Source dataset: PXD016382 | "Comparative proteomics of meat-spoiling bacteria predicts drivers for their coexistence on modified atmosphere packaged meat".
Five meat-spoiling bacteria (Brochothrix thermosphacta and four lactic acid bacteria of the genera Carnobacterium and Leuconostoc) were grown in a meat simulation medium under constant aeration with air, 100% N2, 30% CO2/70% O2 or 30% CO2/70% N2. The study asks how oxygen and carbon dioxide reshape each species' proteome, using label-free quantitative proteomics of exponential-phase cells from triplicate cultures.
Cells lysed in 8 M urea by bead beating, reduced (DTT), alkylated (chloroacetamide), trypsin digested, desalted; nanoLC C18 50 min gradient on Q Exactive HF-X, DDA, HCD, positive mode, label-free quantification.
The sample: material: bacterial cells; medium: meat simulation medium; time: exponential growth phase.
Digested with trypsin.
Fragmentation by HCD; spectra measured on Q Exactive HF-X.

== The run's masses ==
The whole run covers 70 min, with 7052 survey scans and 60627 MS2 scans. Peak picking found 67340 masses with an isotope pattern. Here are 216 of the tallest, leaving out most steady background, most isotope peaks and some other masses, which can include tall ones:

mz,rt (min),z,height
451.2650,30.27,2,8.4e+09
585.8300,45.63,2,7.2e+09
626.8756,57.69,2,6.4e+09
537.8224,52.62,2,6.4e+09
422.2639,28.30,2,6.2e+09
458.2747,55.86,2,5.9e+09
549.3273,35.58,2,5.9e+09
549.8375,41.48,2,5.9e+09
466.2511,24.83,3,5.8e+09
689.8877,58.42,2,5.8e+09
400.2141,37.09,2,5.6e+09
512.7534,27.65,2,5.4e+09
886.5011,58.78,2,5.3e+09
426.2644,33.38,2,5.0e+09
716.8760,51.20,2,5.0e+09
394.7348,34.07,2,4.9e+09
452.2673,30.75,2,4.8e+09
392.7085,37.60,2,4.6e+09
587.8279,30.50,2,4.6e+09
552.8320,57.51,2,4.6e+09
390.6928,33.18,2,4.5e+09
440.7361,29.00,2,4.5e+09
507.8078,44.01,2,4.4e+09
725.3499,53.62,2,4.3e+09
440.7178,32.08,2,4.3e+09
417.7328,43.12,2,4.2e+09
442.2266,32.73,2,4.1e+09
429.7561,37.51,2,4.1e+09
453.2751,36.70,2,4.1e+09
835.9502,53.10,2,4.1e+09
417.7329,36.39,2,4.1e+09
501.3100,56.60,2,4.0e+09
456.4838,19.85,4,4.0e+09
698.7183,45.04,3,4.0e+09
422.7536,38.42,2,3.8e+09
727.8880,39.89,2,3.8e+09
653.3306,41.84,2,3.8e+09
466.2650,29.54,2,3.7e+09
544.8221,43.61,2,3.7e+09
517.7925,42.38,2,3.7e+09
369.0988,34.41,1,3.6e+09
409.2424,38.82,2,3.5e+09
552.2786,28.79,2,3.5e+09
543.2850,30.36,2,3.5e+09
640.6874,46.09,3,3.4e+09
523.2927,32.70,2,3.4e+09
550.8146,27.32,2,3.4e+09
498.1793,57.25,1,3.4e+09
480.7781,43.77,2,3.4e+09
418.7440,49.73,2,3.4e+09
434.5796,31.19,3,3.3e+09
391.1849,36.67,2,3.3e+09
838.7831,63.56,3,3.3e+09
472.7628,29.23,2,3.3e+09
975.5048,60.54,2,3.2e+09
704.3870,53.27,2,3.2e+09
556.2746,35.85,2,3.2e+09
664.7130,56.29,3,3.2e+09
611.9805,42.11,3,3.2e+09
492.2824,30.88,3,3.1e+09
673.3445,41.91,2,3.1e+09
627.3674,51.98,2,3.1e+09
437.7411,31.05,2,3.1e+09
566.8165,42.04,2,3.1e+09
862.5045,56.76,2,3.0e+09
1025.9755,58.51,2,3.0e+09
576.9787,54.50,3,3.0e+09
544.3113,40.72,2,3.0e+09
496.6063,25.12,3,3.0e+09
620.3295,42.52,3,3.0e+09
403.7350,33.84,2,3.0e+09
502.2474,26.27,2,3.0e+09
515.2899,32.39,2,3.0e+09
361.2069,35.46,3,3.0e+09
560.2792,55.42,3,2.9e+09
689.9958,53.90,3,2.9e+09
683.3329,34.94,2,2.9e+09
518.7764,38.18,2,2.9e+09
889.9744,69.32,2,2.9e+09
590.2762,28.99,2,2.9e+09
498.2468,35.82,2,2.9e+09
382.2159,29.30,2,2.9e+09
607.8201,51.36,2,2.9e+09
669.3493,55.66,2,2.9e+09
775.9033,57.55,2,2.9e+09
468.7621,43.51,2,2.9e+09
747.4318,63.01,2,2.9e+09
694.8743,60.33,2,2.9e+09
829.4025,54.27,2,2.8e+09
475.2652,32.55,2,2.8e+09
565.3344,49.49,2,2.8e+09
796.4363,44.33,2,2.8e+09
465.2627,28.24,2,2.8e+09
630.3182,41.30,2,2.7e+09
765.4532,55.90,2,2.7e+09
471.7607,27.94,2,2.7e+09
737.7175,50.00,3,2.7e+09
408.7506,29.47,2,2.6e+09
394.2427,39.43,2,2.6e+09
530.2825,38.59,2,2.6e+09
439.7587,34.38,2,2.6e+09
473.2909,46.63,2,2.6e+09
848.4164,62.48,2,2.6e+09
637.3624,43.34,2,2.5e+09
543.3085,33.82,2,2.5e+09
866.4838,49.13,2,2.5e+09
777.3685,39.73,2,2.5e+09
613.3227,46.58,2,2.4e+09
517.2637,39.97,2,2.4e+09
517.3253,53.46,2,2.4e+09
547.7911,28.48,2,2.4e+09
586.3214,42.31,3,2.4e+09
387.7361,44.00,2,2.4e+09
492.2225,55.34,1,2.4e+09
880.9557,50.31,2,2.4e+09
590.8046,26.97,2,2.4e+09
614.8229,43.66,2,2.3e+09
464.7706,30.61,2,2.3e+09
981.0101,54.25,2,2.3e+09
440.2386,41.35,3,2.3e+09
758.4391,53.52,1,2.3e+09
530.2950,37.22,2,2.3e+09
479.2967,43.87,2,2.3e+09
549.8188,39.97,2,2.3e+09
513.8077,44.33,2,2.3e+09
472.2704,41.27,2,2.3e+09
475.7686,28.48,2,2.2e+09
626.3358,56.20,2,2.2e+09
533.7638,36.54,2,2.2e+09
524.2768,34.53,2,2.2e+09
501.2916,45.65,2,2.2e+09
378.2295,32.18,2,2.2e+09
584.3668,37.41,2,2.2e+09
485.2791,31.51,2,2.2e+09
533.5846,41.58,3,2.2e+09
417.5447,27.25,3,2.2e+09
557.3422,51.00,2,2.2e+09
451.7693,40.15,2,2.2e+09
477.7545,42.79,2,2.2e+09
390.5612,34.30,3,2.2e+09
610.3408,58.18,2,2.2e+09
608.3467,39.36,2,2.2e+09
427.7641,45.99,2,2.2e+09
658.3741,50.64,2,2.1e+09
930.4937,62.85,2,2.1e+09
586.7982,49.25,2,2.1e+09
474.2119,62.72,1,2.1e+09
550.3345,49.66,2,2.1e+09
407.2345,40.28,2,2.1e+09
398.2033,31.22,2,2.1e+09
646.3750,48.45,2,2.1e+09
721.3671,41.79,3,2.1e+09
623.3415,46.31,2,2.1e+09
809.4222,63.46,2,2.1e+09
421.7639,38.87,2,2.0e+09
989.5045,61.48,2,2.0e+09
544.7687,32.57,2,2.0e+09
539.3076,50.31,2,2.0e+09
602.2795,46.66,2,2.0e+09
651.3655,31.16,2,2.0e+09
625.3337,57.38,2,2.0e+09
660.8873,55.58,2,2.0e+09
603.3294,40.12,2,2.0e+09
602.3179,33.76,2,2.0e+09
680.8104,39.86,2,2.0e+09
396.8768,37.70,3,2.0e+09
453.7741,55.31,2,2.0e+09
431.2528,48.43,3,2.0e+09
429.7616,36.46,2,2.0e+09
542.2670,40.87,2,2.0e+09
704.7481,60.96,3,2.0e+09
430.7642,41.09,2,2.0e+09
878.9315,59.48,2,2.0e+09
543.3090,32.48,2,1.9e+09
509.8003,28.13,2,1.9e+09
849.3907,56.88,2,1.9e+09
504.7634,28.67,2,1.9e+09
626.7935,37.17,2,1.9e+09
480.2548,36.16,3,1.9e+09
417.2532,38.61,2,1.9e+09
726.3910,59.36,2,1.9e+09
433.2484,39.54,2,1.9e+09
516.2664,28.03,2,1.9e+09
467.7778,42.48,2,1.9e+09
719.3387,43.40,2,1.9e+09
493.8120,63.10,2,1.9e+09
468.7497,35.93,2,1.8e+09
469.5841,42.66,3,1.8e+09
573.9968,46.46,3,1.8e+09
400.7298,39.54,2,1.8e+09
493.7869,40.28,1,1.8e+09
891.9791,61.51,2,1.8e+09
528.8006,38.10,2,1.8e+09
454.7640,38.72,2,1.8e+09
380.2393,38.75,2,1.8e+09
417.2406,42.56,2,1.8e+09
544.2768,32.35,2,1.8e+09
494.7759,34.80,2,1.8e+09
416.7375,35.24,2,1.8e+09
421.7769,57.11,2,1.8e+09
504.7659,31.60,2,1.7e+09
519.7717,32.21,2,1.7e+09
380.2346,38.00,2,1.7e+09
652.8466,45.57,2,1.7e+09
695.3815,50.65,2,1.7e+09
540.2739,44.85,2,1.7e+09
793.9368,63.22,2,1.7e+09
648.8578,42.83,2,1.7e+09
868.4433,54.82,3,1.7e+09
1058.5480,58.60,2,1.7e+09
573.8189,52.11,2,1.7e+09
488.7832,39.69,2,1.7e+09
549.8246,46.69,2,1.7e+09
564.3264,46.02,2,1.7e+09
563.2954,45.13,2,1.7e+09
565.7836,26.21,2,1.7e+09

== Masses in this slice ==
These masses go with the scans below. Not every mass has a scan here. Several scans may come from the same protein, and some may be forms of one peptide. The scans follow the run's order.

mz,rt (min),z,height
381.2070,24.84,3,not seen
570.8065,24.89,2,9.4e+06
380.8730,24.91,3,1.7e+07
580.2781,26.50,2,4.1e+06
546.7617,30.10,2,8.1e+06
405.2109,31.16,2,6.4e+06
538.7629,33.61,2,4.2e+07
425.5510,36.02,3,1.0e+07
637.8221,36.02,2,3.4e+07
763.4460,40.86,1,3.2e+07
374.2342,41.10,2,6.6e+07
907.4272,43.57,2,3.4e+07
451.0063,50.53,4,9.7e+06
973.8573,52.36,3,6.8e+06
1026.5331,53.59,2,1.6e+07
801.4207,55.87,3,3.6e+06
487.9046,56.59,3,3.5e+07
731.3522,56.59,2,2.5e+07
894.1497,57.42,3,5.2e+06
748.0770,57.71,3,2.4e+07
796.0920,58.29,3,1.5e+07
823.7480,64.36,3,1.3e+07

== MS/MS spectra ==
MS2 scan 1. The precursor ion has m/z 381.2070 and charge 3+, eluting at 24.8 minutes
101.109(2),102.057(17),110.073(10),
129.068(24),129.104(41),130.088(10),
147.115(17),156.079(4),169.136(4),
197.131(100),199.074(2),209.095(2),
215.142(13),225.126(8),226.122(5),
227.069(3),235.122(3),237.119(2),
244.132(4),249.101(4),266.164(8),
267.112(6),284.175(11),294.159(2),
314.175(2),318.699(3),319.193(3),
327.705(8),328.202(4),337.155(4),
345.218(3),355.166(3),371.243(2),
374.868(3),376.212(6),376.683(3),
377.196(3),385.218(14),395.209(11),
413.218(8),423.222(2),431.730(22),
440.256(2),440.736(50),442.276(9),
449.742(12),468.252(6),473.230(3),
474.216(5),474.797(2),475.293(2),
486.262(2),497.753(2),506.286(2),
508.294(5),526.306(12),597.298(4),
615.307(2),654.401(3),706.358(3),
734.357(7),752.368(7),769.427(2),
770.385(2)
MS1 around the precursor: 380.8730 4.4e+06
Rank 1: EIEDKIEHK picked at isotope +1
Certainty: 0.99
From: Quinone-dependent D-lactate dehydrogenase (dld, A0AB35FX32)
Annotated peaks: 147.115 is y1 | 284.175 is y2 | 413.218 is y3 | 526.306 is y4 | 654.401 is y5 | 327.705 is y5^2 | 769.427 is y6 | 385.218 is y6^2 | 449.742 is y7^2 | 506.286 is y8^2 | 615.307 is b5 | 497.753 is b8^2 | 129.104 is y1-H2O | 130.088 is y1-NH3 | 266.164 is y2-H2O | 395.209 is y3-H2O | 508.294 is y4-H2O | 318.699 is y5-H2O^2 | 319.193 is y5-NH3^2 | 376.212 is y6-H2O^2 | 440.736 is y7-H2O^2 | 225.126 is b2-H2O | 597.298 is b5-H2O | 102.057 is a1 | 215.142 is a2 | 374.868 is p-H2O^3 | 244.132 is int(DK) | 249.101 is int(EH-H2O) | 267.112 is int(EH) | 486.262 is int(IEDK) | 101.109 is imm(K) | 110.073 is imm(H)

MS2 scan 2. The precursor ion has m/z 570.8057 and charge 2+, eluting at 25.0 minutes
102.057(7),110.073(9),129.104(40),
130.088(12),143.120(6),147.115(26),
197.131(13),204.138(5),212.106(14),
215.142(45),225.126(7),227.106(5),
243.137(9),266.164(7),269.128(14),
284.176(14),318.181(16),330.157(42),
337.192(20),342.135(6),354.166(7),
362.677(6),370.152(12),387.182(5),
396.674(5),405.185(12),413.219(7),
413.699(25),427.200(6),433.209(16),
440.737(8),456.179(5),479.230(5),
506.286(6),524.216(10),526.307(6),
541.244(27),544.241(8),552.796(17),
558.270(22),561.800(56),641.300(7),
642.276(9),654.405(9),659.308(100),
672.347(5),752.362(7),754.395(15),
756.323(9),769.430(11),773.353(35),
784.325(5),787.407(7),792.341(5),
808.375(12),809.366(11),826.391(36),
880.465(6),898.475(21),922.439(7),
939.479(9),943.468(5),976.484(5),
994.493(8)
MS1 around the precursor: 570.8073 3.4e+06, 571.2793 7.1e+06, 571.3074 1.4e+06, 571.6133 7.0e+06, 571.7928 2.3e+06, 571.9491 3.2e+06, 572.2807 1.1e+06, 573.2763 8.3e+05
Rank 1: EIEDKIEHK
Certainty: 0.99
From: Quinone-dependent D-lactate dehydrogenase (dld, A0AB35FX32)
Annotated peaks: 147.115 is y1 | 284.176 is y2 | 413.219 is y3 | 526.307 is y4 | 654.405 is y5 | 769.430 is y6 | 898.475 is y7 | 506.286 is y8^2 | 243.137 is b2 | 994.493 is b8 | 129.104 is y1-H2O | 130.088 is y1-NH3 | 266.164 is y2-H2O | 880.465 is y7-H2O | 440.737 is y7-H2O^2 | 225.126 is b2-H2O | 354.166 is b3-H2O | 976.484 is b8-H2O | 102.057 is a1 | 215.142 is a2 | 561.800 is p-H2O^2 | 110.073 is imm(H)

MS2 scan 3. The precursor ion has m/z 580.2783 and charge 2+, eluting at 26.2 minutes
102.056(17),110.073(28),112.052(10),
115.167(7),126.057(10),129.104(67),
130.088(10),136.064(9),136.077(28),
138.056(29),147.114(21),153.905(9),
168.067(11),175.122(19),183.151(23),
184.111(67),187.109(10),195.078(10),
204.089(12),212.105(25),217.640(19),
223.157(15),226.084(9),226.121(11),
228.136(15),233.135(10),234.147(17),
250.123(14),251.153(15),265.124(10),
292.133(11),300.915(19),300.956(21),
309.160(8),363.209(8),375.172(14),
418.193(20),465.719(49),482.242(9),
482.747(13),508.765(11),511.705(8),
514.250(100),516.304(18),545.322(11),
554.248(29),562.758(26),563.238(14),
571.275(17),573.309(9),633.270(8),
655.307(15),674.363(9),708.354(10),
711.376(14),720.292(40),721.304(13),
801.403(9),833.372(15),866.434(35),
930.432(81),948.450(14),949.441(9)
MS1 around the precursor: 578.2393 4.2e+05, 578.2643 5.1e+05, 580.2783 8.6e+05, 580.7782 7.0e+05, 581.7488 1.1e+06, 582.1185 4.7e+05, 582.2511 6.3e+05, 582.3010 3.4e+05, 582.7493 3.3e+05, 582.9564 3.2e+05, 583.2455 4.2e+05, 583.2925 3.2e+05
Rank 1: no peptide assigned

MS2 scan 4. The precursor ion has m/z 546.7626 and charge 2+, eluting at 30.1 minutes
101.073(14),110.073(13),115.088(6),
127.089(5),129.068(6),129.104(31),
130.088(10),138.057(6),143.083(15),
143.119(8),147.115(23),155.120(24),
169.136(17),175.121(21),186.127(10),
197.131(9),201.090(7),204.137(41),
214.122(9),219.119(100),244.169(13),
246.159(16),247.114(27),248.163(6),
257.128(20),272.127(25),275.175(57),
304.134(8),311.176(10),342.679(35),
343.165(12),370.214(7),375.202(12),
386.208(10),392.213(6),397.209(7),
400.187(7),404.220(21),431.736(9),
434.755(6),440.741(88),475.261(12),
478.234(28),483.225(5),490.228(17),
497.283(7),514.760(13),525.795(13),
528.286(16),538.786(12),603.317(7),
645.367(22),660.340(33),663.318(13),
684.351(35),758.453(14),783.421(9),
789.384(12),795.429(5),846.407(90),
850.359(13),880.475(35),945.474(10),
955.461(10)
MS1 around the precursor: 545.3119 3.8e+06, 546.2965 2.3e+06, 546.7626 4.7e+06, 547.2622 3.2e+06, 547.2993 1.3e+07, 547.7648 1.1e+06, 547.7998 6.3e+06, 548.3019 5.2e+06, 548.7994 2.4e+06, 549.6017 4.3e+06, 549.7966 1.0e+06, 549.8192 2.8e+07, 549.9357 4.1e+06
Rank 1: M[Oxidation]VGEGIDEAR
Certainty: 0.99
From: Quinone-dependent D-lactate dehydrogenase (dld, A0AB35FX32)
Annotated peaks: 175.121 is y1 | 246.159 is y2 | 375.202 is y3 | 490.228 is y4 | 603.317 is y5 | 660.340 is y6 | 789.384 is y7 | 846.407 is y8 | 945.474 is y9 | 247.114 is b2 | 304.134 is b3 | 219.119 is a2 | 514.760 is p-CH4SO^2 | 343.165 is int(VGEG)

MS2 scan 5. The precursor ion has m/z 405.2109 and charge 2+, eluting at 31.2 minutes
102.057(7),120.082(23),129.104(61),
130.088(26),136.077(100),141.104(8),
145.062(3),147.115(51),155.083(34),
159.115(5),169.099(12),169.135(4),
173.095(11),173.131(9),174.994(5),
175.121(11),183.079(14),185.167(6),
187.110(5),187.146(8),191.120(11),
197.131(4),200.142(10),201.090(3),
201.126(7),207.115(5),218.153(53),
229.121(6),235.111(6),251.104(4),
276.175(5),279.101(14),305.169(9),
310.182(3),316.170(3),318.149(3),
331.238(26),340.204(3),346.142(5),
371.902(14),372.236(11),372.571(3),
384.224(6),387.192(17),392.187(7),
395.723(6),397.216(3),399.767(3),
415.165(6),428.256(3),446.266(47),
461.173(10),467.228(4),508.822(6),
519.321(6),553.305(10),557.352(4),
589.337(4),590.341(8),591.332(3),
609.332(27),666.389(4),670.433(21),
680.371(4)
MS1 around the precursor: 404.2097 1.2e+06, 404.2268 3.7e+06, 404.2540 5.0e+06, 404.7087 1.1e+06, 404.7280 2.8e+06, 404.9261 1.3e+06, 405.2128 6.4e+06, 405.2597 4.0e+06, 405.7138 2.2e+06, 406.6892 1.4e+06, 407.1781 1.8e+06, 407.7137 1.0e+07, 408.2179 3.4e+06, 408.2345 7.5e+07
Rank 1: EAYDLAK
Certainty: 0.99
From: Quinone-dependent D-lactate dehydrogenase (dld, A0AB35FX32)
Annotated peaks: 147.115 is y1 | 218.153 is y2 | 331.238 is y3 | 446.266 is y4 | 609.332 is y5 | 305.169 is y5^2 | 680.371 is y6 | 201.090 is b2 | 129.104 is y1-H2O | 130.088 is y1-NH3 | 200.142 is y2-H2O | 201.126 is y2-NH3 | 428.256 is y4-H2O | 183.079 is b2-H2O | 346.142 is b3-H2O | 461.173 is b4-H2O | 102.057 is a1 | 173.095 is a2 | 207.115 is int(AY-CO) | 229.121 is int(DL) | 235.111 is int(AY) | 251.104 is int(YD-CO) | 279.101 is int(YD) | 392.187 is int(YDL) | 136.077 is imm(Y)

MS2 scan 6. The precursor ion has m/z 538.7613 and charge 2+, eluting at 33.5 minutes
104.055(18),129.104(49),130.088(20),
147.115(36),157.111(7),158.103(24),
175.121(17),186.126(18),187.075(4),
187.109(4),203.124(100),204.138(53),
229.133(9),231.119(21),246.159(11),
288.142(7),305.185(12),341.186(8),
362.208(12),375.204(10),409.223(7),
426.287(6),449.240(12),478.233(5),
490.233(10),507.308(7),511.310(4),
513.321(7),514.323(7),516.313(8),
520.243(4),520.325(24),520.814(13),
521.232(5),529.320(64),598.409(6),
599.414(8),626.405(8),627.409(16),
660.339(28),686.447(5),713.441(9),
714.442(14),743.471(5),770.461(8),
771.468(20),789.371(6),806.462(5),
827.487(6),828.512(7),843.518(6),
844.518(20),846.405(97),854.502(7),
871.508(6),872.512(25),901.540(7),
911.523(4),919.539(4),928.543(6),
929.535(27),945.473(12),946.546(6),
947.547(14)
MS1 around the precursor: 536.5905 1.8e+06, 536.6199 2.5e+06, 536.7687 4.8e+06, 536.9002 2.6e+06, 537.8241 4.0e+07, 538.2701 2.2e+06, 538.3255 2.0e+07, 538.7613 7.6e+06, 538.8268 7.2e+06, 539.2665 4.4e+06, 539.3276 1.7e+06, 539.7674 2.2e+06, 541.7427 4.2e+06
Compared with scan 4, this peptide measures about 16.00 Da lighter. Recurring here: that scan's y1, y2, y3, y4, y6, y8 and y9. Shifted by that mass: that scan's b2 to 231.119.
Rank 1: MVGEGIDEAR
Certainty: 0.99
From: Quinone-dependent D-lactate dehydrogenase (dld, A0AB35FX32)
Annotated peaks: 175.121 is y1 | 246.159 is y2 | 375.204 is y3 | 490.233 is y4 | 660.339 is y6 | 846.405 is y8 | 945.473 is y9 | 231.119 is b2 | 288.142 is b3 | 157.111 is y1-H2O | 229.133 is y2-NH3 | 203.124 is a2 | 104.055 is imm(M)
Likely also present: RLGVSLSGTGK (2+), giving 147.115 is y1 | 204.138 is y2 | 305.185 is y3 | 362.208 is y4 | 426.287 is b4 | 449.240 is y5 | 513.321 is b5 | 626.405 is b6 | 713.441 is b7 | 770.461 is b8 | 871.508 is b9

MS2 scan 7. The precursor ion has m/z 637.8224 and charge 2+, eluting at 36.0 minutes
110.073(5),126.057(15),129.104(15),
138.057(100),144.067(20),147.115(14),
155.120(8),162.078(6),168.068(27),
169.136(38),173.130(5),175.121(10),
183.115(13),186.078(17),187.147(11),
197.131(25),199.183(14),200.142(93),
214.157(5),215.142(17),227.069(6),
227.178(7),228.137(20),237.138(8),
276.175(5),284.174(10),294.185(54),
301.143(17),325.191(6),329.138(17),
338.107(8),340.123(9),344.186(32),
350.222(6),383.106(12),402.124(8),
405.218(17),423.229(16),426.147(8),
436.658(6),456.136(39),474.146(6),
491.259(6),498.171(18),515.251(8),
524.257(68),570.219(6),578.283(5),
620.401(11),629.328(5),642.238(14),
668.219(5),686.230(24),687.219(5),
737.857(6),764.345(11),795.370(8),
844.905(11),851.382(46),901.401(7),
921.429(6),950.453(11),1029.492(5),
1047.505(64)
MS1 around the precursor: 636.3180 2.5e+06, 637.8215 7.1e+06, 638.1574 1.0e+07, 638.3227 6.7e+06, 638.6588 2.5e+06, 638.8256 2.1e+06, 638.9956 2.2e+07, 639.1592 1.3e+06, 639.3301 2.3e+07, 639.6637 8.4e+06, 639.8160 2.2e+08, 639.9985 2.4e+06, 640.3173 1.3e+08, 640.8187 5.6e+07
Rank 1: NLPVSGEYMHK
Certainty: 0.99
From: Quinone-dependent D-lactate dehydrogenase (dld, A0AB35FX32)
Annotated peaks: 147.115 is y1 | 284.174 is y2 | 578.283 is y4 | 764.345 is y6 | 851.382 is y7 | 950.453 is y8 | 1047.505 is y9 | 524.257 is y9^2 | 228.137 is b2 | 325.191 is b3 | 129.104 is y1-H2O | 1029.492 is y9-H2O | 515.251 is y9-H2O^2 | 200.142 is a2 | 110.073 is imm(H)

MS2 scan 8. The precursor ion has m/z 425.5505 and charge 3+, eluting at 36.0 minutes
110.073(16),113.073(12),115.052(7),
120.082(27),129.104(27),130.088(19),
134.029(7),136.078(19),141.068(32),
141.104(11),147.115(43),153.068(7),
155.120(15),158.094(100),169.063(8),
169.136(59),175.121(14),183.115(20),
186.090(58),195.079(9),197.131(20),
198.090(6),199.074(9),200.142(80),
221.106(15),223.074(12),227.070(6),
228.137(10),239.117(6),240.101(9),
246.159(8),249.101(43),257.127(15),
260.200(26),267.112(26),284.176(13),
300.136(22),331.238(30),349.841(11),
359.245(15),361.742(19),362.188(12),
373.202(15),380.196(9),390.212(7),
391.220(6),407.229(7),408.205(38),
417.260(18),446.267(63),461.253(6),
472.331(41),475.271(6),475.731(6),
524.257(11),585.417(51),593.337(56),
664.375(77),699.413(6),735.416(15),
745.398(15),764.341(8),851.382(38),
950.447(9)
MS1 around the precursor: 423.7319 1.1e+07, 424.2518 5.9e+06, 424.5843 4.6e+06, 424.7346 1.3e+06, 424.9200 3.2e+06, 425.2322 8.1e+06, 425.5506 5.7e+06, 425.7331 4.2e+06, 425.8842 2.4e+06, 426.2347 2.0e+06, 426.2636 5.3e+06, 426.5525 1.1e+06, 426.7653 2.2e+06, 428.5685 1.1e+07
The same neutral mass as scan 7, at another charge and at about the same time. Shared peaks include scan 7's b2, y1, y2, y7, y8 and y9^2.
Rank 1: NLPVSGEYMHK
Certainty: 0.99
From: Quinone-dependent D-lactate dehydrogenase (dld, A0AB35FX32)
Annotated peaks: 147.115 is y1 | 284.176 is y2 | 851.382 is y7 | 950.447 is y8 | 475.731 is y8^2 | 524.257 is y9^2 | 349.841 is y9^3 | 228.137 is b2 | 129.104 is y1-H2O | 130.088 is y1-NH3 | 200.142 is a2 | 110.073 is imm(H) | 136.078 is imm(Y)
Likely also present: EHILLAR (2+), giving 175.121 is y1 | 246.159 is y2 | 267.112 is b2 | 359.245 is y3 | 380.196 is b3 | 472.331 is y4 | 585.417 is y5

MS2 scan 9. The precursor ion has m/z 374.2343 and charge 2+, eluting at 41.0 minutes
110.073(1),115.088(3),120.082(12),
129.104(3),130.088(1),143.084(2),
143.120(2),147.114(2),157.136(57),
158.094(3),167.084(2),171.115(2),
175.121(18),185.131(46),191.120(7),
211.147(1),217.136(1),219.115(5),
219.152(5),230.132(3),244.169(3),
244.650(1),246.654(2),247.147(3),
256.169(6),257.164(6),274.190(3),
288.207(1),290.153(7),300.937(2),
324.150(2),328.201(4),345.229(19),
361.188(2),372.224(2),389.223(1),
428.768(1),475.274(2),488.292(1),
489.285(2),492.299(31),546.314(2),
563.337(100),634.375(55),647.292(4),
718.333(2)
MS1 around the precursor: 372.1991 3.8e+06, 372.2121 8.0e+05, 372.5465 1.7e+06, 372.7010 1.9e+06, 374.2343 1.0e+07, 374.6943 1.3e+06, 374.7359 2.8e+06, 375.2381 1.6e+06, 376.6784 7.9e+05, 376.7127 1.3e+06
Rank 1: LAAFAVR
Certainty: 0.99
From: Quinone-dependent D-lactate dehydrogenase (dld, A0AB35FX32)
Annotated peaks: 175.121 is y1 | 274.190 is y2 | 345.229 is y3 | 492.299 is y4 | 246.654 is y4^2 | 563.337 is y5 | 634.375 is y6 | 185.131 is b2 | 256.169 is b3 | 158.094 is y1-NH3 | 257.164 is y2-NH3 | 328.201 is y3-NH3 | 475.274 is y4-NH3 | 546.314 is y5-NH3 | 157.136 is a2 | 115.088 is int(AA-CO) | 143.084 is int(AA) | 143.120 is int(AV-CO) | 171.115 is int(AV) | 191.120 is int(AF-CO) | 219.115 is int(AF) | 290.153 is int(AAF) | 389.223 is int(AFAV) | 120.082 is imm(F)

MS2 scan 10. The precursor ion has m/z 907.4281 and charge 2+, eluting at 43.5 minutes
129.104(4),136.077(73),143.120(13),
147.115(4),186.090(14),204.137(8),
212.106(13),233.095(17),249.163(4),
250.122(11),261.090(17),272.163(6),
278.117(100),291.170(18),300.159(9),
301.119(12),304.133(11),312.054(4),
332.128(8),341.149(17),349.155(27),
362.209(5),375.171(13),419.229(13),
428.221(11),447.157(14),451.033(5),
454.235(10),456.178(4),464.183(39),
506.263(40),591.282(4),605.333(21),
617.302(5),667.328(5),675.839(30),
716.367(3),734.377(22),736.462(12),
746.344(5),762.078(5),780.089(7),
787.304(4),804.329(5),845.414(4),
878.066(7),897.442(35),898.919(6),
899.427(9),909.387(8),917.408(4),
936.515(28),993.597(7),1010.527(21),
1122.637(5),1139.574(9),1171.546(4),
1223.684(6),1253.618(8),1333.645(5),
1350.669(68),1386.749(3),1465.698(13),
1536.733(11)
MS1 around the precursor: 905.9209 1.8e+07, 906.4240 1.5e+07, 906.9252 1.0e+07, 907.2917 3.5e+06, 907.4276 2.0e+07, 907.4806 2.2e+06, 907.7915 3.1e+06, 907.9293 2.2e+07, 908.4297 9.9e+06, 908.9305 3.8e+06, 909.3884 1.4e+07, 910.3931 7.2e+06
Rank 1: YNADPNELYEVSGASGK
Certainty: 0.99
From: Quinone-dependent D-lactate dehydrogenase (dld, A0AB35FX32)
Annotated peaks: 147.115 is y1 | 204.137 is y2 | 291.170 is y3 | 362.209 is y4 | 419.229 is y5 | 506.263 is y6 | 605.333 is y7 | 734.377 is y8 | 897.442 is y9 | 1010.527 is y10 | 1139.574 is y11 | 1253.618 is y12 | 1350.669 is y13 | 675.839 is y13^2 | 1465.698 is y14 | 1536.733 is y15 | 278.117 is b2 | 349.155 is b3 | 464.183 is b4 | 804.329 is b7 | 917.408 is b8 | 129.104 is y1-H2O | 716.367 is y8-H2O | 1333.645 is y13-NH3 | 667.328 is y13-NH3^2 | 261.090 is b2-NH3 | 332.128 is b3-NH3 | 447.157 is b4-NH3 | 787.304 is b7-NH3 | 250.122 is a2 | 898.919 is p-NH3^2 | 186.090 is int(NA) | 212.106 is int(PN) | 301.119 is int(NAD) | 341.149 is int(PNE) | 454.235 is int(PNEL) | 456.178 is int(DPNE) | 617.302 is int(PNELY) | 746.344 is int(PNELYE) | 136.077 is imm(Y) | 899.427 is p-NH3^2 iso1

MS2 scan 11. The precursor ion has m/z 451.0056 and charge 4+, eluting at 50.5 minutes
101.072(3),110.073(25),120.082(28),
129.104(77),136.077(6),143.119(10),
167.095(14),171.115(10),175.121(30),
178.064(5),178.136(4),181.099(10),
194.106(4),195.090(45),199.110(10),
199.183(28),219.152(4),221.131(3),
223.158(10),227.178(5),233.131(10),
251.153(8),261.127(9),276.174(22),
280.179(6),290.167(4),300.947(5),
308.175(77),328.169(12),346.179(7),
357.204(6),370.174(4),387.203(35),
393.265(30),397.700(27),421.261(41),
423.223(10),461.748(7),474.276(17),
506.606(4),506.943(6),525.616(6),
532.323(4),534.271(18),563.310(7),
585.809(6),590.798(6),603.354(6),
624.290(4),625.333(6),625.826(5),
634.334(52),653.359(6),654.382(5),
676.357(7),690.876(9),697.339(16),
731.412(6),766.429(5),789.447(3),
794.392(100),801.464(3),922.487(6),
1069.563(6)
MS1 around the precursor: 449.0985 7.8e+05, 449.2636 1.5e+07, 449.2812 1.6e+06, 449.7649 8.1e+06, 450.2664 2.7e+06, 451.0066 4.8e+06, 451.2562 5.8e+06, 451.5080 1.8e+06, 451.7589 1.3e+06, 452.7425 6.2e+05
Rank 1: ILGHIPTFKPYFPDR
Certainty: 0.99
From: Quinone-dependent D-lactate dehydrogenase (dld, A0AB35FX32)
Annotated peaks: 175.121 is y1 | 387.203 is y3 | 194.106 is y3^2 | 534.271 is y4 | 697.339 is y5 | 794.392 is y6 | 397.700 is y6^2 | 922.487 is y7 | 461.748 is y7^2 | 1069.563 is y8 | 585.809 is y9^2 | 634.334 is y10^2 | 423.223 is y10^3 | 690.876 is y11^2 | 506.606 is y12^3 | 525.616 is y13^3 | 563.310 is y14^3 | 227.178 is b2 | 421.261 is b4 | 370.174 is y3-NH3 | 625.333 is y10-H2O^2 | 625.826 is y10-NH3^2 | 199.183 is a2 | 393.265 is a4 | 143.119 is int(LG-CO) | 167.095 is int(GH-CO) | 171.115 is int(LG) | 181.099 is int(PT-H2O) | 195.090 is int(GH) | 199.110 is int(PT) | 223.158 is int(HI-CO) | 233.131 is int(PY-CO) | 251.153 is int(HI) | 261.127 is int(PY) | 276.174 is int(FK) | 308.175 is int(LGH) | 328.169 is int(PTF-H2O) | 346.179 is int(PTF) | 474.276 is int(PTFK) | 110.073 is imm(H) | 120.082 is imm(F) | 136.077 is imm(Y) | 506.943 is y12^3 iso1

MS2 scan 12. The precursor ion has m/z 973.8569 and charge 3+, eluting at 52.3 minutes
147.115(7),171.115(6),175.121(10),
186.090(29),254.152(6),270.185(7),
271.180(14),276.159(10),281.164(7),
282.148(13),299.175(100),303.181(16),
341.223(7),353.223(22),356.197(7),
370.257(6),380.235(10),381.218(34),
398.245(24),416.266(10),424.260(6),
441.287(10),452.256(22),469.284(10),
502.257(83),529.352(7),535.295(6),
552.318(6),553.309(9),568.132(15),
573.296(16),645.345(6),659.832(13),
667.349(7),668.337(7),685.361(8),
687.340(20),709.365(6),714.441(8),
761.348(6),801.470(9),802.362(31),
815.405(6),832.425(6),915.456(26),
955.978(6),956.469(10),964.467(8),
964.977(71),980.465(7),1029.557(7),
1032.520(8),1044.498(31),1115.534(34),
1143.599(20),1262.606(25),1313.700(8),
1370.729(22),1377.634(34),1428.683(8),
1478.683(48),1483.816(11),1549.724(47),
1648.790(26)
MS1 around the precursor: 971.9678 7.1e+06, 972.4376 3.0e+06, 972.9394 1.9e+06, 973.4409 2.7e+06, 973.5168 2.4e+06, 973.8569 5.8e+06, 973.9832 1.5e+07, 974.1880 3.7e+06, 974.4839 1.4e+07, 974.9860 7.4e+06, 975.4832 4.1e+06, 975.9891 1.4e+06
Rank 1: EPHSVIGSSNLGASVIGGINNNSGGALIQR picked at isotope +1
Certainty: 0.80
Also possible: EPHSVIGSSN[Deamidated]LGASVIGGINNNSGGALIQR (prob. 0.05)
The extra dalton could be deamidation or an isotope peak.
From: Quinone-dependent D-lactate dehydrogenase (dld, A0AB35FX32)
Annotated peaks (best match): 175.121 is y1 | 303.181 is y2 | 416.266 is y3 | 529.352 is y4 | 714.441 is y7 | 801.470 is y8 | 1029.557 is y10 | 1143.599 is y11 | 1313.700 is y13 | 1370.729 is y14 | 1483.816 is y15 | 645.345 is b6-H2O | 659.832 is b14-H2O^2 | 709.365 is b15-H2O^2

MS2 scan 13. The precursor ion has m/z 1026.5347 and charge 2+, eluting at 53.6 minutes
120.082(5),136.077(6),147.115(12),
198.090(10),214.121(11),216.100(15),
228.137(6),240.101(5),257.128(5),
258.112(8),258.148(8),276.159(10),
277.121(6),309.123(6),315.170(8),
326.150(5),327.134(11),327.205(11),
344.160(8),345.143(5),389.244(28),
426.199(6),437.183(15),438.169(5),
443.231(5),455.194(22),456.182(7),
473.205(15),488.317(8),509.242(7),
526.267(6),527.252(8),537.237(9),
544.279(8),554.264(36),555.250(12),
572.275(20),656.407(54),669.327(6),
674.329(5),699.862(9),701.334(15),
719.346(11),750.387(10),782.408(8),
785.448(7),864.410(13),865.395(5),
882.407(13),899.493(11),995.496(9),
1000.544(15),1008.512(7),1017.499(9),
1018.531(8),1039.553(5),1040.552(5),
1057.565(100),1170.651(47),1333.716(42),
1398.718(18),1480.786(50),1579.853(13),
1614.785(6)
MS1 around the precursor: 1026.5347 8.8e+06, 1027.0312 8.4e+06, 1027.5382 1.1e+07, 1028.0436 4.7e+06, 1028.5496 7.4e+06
Rank 1: EGASQVFYIGTNEPAVLEK
Certainty: 0.99
From: Quinone-dependent D-lactate dehydrogenase (dld, A0AB35FX32)
Annotated peaks: 147.115 is y1 | 276.159 is y2 | 389.244 is y3 | 488.317 is y4 | 656.407 is y6 | 785.448 is y7 | 899.493 is y8 | 1000.544 is y9 | 1057.565 is y10 | 1170.651 is y11 | 1333.716 is y12 | 1480.786 is y13 | 1579.853 is y14 | 258.112 is b3 | 345.143 is b4 | 473.205 is b5 | 572.275 is b6 | 719.346 is b7 | 882.407 is b8 | 995.496 is b9 | 258.148 is y2-H2O | 1039.553 is y10-H2O | 240.101 is b3-H2O | 327.134 is b4-H2O | 455.194 is b5-H2O | 456.182 is b5-NH3 | 554.264 is b6-H2O | 555.250 is b6-NH3 | 701.334 is b7-H2O | 544.279 is a6 | 198.090 is int(SQ-H2O) | 216.100 is int(SQ) | 228.137 is int(QV) | 315.170 is int(SQV) | 344.160 is int(GASQ) | 120.082 is imm(F) | 136.077 is imm(Y) | 1040.552 is y10-H2O iso1

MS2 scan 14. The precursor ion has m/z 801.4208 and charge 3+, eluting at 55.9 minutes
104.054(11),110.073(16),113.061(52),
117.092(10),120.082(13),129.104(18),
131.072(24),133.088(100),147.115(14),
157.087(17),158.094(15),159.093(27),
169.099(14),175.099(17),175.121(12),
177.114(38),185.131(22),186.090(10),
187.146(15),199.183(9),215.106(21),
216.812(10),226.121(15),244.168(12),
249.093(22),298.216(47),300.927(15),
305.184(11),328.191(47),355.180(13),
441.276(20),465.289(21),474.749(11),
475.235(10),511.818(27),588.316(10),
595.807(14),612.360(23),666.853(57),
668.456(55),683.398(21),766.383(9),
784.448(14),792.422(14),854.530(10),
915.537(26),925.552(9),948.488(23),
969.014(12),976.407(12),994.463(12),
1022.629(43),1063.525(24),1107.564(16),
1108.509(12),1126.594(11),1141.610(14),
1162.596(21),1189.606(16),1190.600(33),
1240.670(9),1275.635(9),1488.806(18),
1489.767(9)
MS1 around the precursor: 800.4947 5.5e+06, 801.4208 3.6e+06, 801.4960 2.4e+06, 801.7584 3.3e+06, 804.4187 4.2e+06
Rank 1: M[Oxidation]TTVQELTEIVGNNHIITSASK
Certainty: 0.90
From: Quinone-dependent D-lactate dehydrogenase (dld, A0AB35FX32)
Annotated peaks: 147.115 is y1 | 305.184 is y3 | 1141.610 is y11 | 1240.670 is y12 | 792.422 is y15^2 | 249.093 is b2 | 1162.596 is b10 | 129.104 is y1-H2O | 969.014 is y18-NH3^2 | 104.054 is imm(M) | 110.073 is imm(H)

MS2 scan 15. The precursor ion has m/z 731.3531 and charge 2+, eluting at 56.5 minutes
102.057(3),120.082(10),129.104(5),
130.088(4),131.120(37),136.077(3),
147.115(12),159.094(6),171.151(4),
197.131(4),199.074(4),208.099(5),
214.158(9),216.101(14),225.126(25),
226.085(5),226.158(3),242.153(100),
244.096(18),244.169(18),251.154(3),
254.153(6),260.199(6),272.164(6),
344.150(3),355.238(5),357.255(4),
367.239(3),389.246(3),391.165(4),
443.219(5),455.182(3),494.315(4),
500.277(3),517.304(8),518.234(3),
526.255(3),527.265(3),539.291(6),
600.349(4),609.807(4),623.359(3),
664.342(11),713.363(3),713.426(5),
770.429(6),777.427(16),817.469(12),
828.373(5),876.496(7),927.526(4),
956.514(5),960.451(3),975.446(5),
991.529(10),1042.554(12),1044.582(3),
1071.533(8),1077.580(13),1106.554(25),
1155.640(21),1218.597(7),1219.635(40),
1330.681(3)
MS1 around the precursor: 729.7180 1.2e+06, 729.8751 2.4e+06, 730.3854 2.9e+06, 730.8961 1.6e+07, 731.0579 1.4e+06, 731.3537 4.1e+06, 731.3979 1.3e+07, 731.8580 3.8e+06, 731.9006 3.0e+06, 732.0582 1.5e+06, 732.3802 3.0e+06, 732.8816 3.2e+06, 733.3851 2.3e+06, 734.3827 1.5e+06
Rank 1: NEFDWFEHLPK
Certainty: 0.99
From: Quinone-dependent D-lactate dehydrogenase (dld, A0AB35FX32)
Annotated peaks: 147.115 is y1 | 244.169 is y2 | 357.255 is y3 | 494.315 is y4 | 623.359 is y5 | 770.429 is y6 | 956.514 is y7 | 1071.533 is y8 | 609.807 is y9^2 | 244.096 is b2 | 391.165 is b3 | 129.104 is y1-H2O | 130.088 is y1-NH3 | 226.158 is y2-H2O | 527.265 is y8-H2O^2 | 226.085 is b2-H2O | 216.101 is a2 | 102.057 is imm(E) | 120.082 is imm(F) | 159.094 is imm(W)
Likely also present: LQIDDVLM[Oxidation]QELK (2+), giving 242.153 is b2 | 260.199 is y2 | 355.238 is b3 | 389.246 is y3 | 517.304 is y4 | 664.342 is y5 | 777.427 is y6 | 876.496 is y7 | 991.529 is y8 | 1106.554 is y9 | 1219.635 is y10

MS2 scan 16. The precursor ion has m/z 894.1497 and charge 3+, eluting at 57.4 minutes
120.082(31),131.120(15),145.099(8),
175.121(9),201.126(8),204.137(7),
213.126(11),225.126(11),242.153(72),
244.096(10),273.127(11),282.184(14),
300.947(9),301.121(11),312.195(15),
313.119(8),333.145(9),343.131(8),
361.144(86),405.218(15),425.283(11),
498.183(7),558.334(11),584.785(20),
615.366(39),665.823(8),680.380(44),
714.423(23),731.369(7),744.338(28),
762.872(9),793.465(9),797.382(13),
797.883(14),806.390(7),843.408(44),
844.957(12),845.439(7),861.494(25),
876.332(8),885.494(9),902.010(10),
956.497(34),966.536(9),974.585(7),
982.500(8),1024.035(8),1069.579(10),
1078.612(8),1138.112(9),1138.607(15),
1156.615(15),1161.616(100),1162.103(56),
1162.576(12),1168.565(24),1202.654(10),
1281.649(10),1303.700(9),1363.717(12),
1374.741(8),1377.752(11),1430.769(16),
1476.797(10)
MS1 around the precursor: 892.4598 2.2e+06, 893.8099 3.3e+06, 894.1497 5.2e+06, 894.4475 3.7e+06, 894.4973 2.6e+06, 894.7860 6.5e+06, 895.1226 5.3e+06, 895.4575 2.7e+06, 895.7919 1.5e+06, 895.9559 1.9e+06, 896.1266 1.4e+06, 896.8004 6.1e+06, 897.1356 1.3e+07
Rank 1: no confident match

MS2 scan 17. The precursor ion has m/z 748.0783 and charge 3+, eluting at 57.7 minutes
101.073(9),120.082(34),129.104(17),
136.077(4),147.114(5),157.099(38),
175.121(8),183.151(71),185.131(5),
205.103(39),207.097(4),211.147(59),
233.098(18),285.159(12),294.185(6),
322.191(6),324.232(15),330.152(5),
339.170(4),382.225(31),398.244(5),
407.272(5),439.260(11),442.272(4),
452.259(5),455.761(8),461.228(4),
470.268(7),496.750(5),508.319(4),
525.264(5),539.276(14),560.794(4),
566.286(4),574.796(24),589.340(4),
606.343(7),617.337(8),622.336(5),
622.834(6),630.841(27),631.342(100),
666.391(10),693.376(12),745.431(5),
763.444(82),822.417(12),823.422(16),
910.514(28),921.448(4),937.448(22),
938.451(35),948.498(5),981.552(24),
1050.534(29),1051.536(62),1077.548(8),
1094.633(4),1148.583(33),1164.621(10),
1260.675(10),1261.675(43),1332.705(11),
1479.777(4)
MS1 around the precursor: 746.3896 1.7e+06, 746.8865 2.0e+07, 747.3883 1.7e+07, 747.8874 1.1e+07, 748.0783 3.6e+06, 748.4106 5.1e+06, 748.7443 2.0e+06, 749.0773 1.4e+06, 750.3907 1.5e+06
Rank 1: GVQLINHGEEALAFPGTTLFK
Certainty: 0.99
From: Quinone-dependent D-lactate dehydrogenase (dld, A0AB35FX32)
Annotated peaks: 147.114 is y1 | 294.185 is y2 | 407.272 is y3 | 508.319 is y4 | 666.391 is y6 | 763.444 is y7 | 382.225 is y7^2 | 910.514 is y8 | 455.761 is y8^2 | 981.552 is y9 | 1094.633 is y10 | 157.099 is b2 | 285.159 is b3 | 398.244 is b4 | 948.498 is b9 | 1077.548 is b10 | 539.276 is b10^2 | 1148.583 is b11 | 574.796 is b11^2 | 1261.675 is b12 | 631.342 is b12^2 | 1332.705 is b13 | 1479.777 is b14 | 745.431 is y7-H2O | 566.286 is b11-NH3^2 | 622.336 is b12-H2O^2 | 129.104 is a2 | 185.131 is int(AL) | 470.268 is int(PGTTL) | 617.337 is int(PGTTLF) | 101.073 is imm(Q) | 120.082 is imm(F) | 622.834 is b12-H2O^2 iso1
Likely also present: TMPILDESGNLFR (2+), giving 175.121 is y1 | 233.098 is b2 | 322.191 is y2 | 330.152 is b3 | 606.343 is y5 | 693.376 is y6 | 822.417 is y7 | 937.448 is y8 | 1050.534 is y9 | 1260.675 is y11

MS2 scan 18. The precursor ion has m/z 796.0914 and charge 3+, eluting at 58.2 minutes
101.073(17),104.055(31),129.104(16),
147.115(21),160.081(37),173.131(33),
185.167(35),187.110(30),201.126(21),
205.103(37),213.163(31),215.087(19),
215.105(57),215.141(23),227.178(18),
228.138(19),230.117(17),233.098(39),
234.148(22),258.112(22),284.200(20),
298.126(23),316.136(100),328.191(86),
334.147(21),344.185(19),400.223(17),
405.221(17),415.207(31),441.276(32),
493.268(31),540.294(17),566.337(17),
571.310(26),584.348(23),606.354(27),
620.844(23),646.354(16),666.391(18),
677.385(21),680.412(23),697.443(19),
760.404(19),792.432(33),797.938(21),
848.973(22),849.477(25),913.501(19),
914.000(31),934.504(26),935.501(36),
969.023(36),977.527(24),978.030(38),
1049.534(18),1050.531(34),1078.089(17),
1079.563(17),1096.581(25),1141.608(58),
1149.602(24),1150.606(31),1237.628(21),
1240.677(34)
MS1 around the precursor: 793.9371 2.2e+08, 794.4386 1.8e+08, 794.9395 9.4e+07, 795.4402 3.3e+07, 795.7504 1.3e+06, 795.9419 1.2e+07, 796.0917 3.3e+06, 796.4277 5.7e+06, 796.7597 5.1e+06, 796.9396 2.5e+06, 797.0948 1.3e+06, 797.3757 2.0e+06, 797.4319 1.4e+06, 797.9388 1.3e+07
Against scan 14, this peptide measures about 15.99 Da lighter. Recurring here: scan 14's y1, y11, y12 and y15^2. Shifted by that mass: scan 14's b2 to 233.098.
Rank 1: MTTVQELTEIVGNNHIITSASK
Certainty: 0.99
From: Quinone-dependent D-lactate dehydrogenase (dld, A0AB35FX32)
Annotated peaks: 147.115 is y1 | 234.148 is y2 | 493.268 is y5 | 606.354 is y6 | 1141.608 is y11 | 571.310 is y11^2 | 1240.677 is y12 | 620.844 is y12^2 | 677.385 is y13^2 | 792.432 is y15^2 | 848.973 is y16^2 | 913.501 is y17^2 | 977.527 is y18^2 | 233.098 is b2 | 334.147 is b3 | 129.104 is y1-H2O | 969.023 is y18-NH3^2 | 215.087 is b2-H2O | 316.136 is b3-H2O | 415.207 is b4-H2O | 205.103 is a2 | 344.185 is int(ELT) | 101.073 is imm(Q) | 104.055 is imm(M) | 849.477 is y16^2 iso1 | 914.000 is y17^2 iso1 | 978.030 is y18^2 iso1
Likely also present: IVAAGTGYVLNDGSVR (2+), giving 213.163 is b2 | 284.200 is b3 | 760.404 is y7 | 1079.563 is y10 | 1237.628 is y12

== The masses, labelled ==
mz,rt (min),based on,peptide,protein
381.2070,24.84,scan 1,EIEDKIEHK picked at isotope +1,dld
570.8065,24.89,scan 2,EIEDKIEHK,dld
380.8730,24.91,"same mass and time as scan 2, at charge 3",EIEDKIEHK,dld
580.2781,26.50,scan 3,no label,-
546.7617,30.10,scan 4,M[Oxidation]VGEGIDEAR,dld
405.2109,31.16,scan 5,EAYDLAK,dld
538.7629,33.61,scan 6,MVGEGIDEAR,dld
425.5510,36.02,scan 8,NLPVSGEYMHK,dld
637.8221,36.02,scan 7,NLPVSGEYMHK,dld
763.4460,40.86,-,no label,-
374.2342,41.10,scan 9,LAAFAVR,dld
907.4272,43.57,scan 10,YNADPNELYEVSGASGK,dld
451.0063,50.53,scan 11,ILGHIPTFKPYFPDR,dld
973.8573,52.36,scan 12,EPHSVIGSSNLGASVIGGINNNSGGALIQR picked at isotope +1 (uncertain),dld
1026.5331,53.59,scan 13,EGASQVFYIGTNEPAVLEK,dld
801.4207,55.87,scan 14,M[Oxidation]TTVQELTEIVGNNHIITSASK,dld
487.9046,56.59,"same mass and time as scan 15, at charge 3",NEFDWFEHLPK,dld
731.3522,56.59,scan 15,NEFDWFEHLPK,dld
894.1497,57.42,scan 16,no label,-
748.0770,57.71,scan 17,GVQLINHGEEALAFPGTTLFK,dld
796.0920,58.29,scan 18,MTTVQELTEIVGNNHIITSASK,dld
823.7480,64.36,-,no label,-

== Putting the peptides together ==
- Scans 1, 2, 4, 5, 6, 7, 8, 9, 10, 11, 12, 13, 14, 15, 17 and 18: 12 peptides of Quinone-dependent D-lactate dehydrogenase (dld, A0AB35FX32). These scans cover residues 1-22, 96-116, 127-156, 234-257, 264-282, 293-310, 341-355, 387-396 and 456-475 of its 561 residues.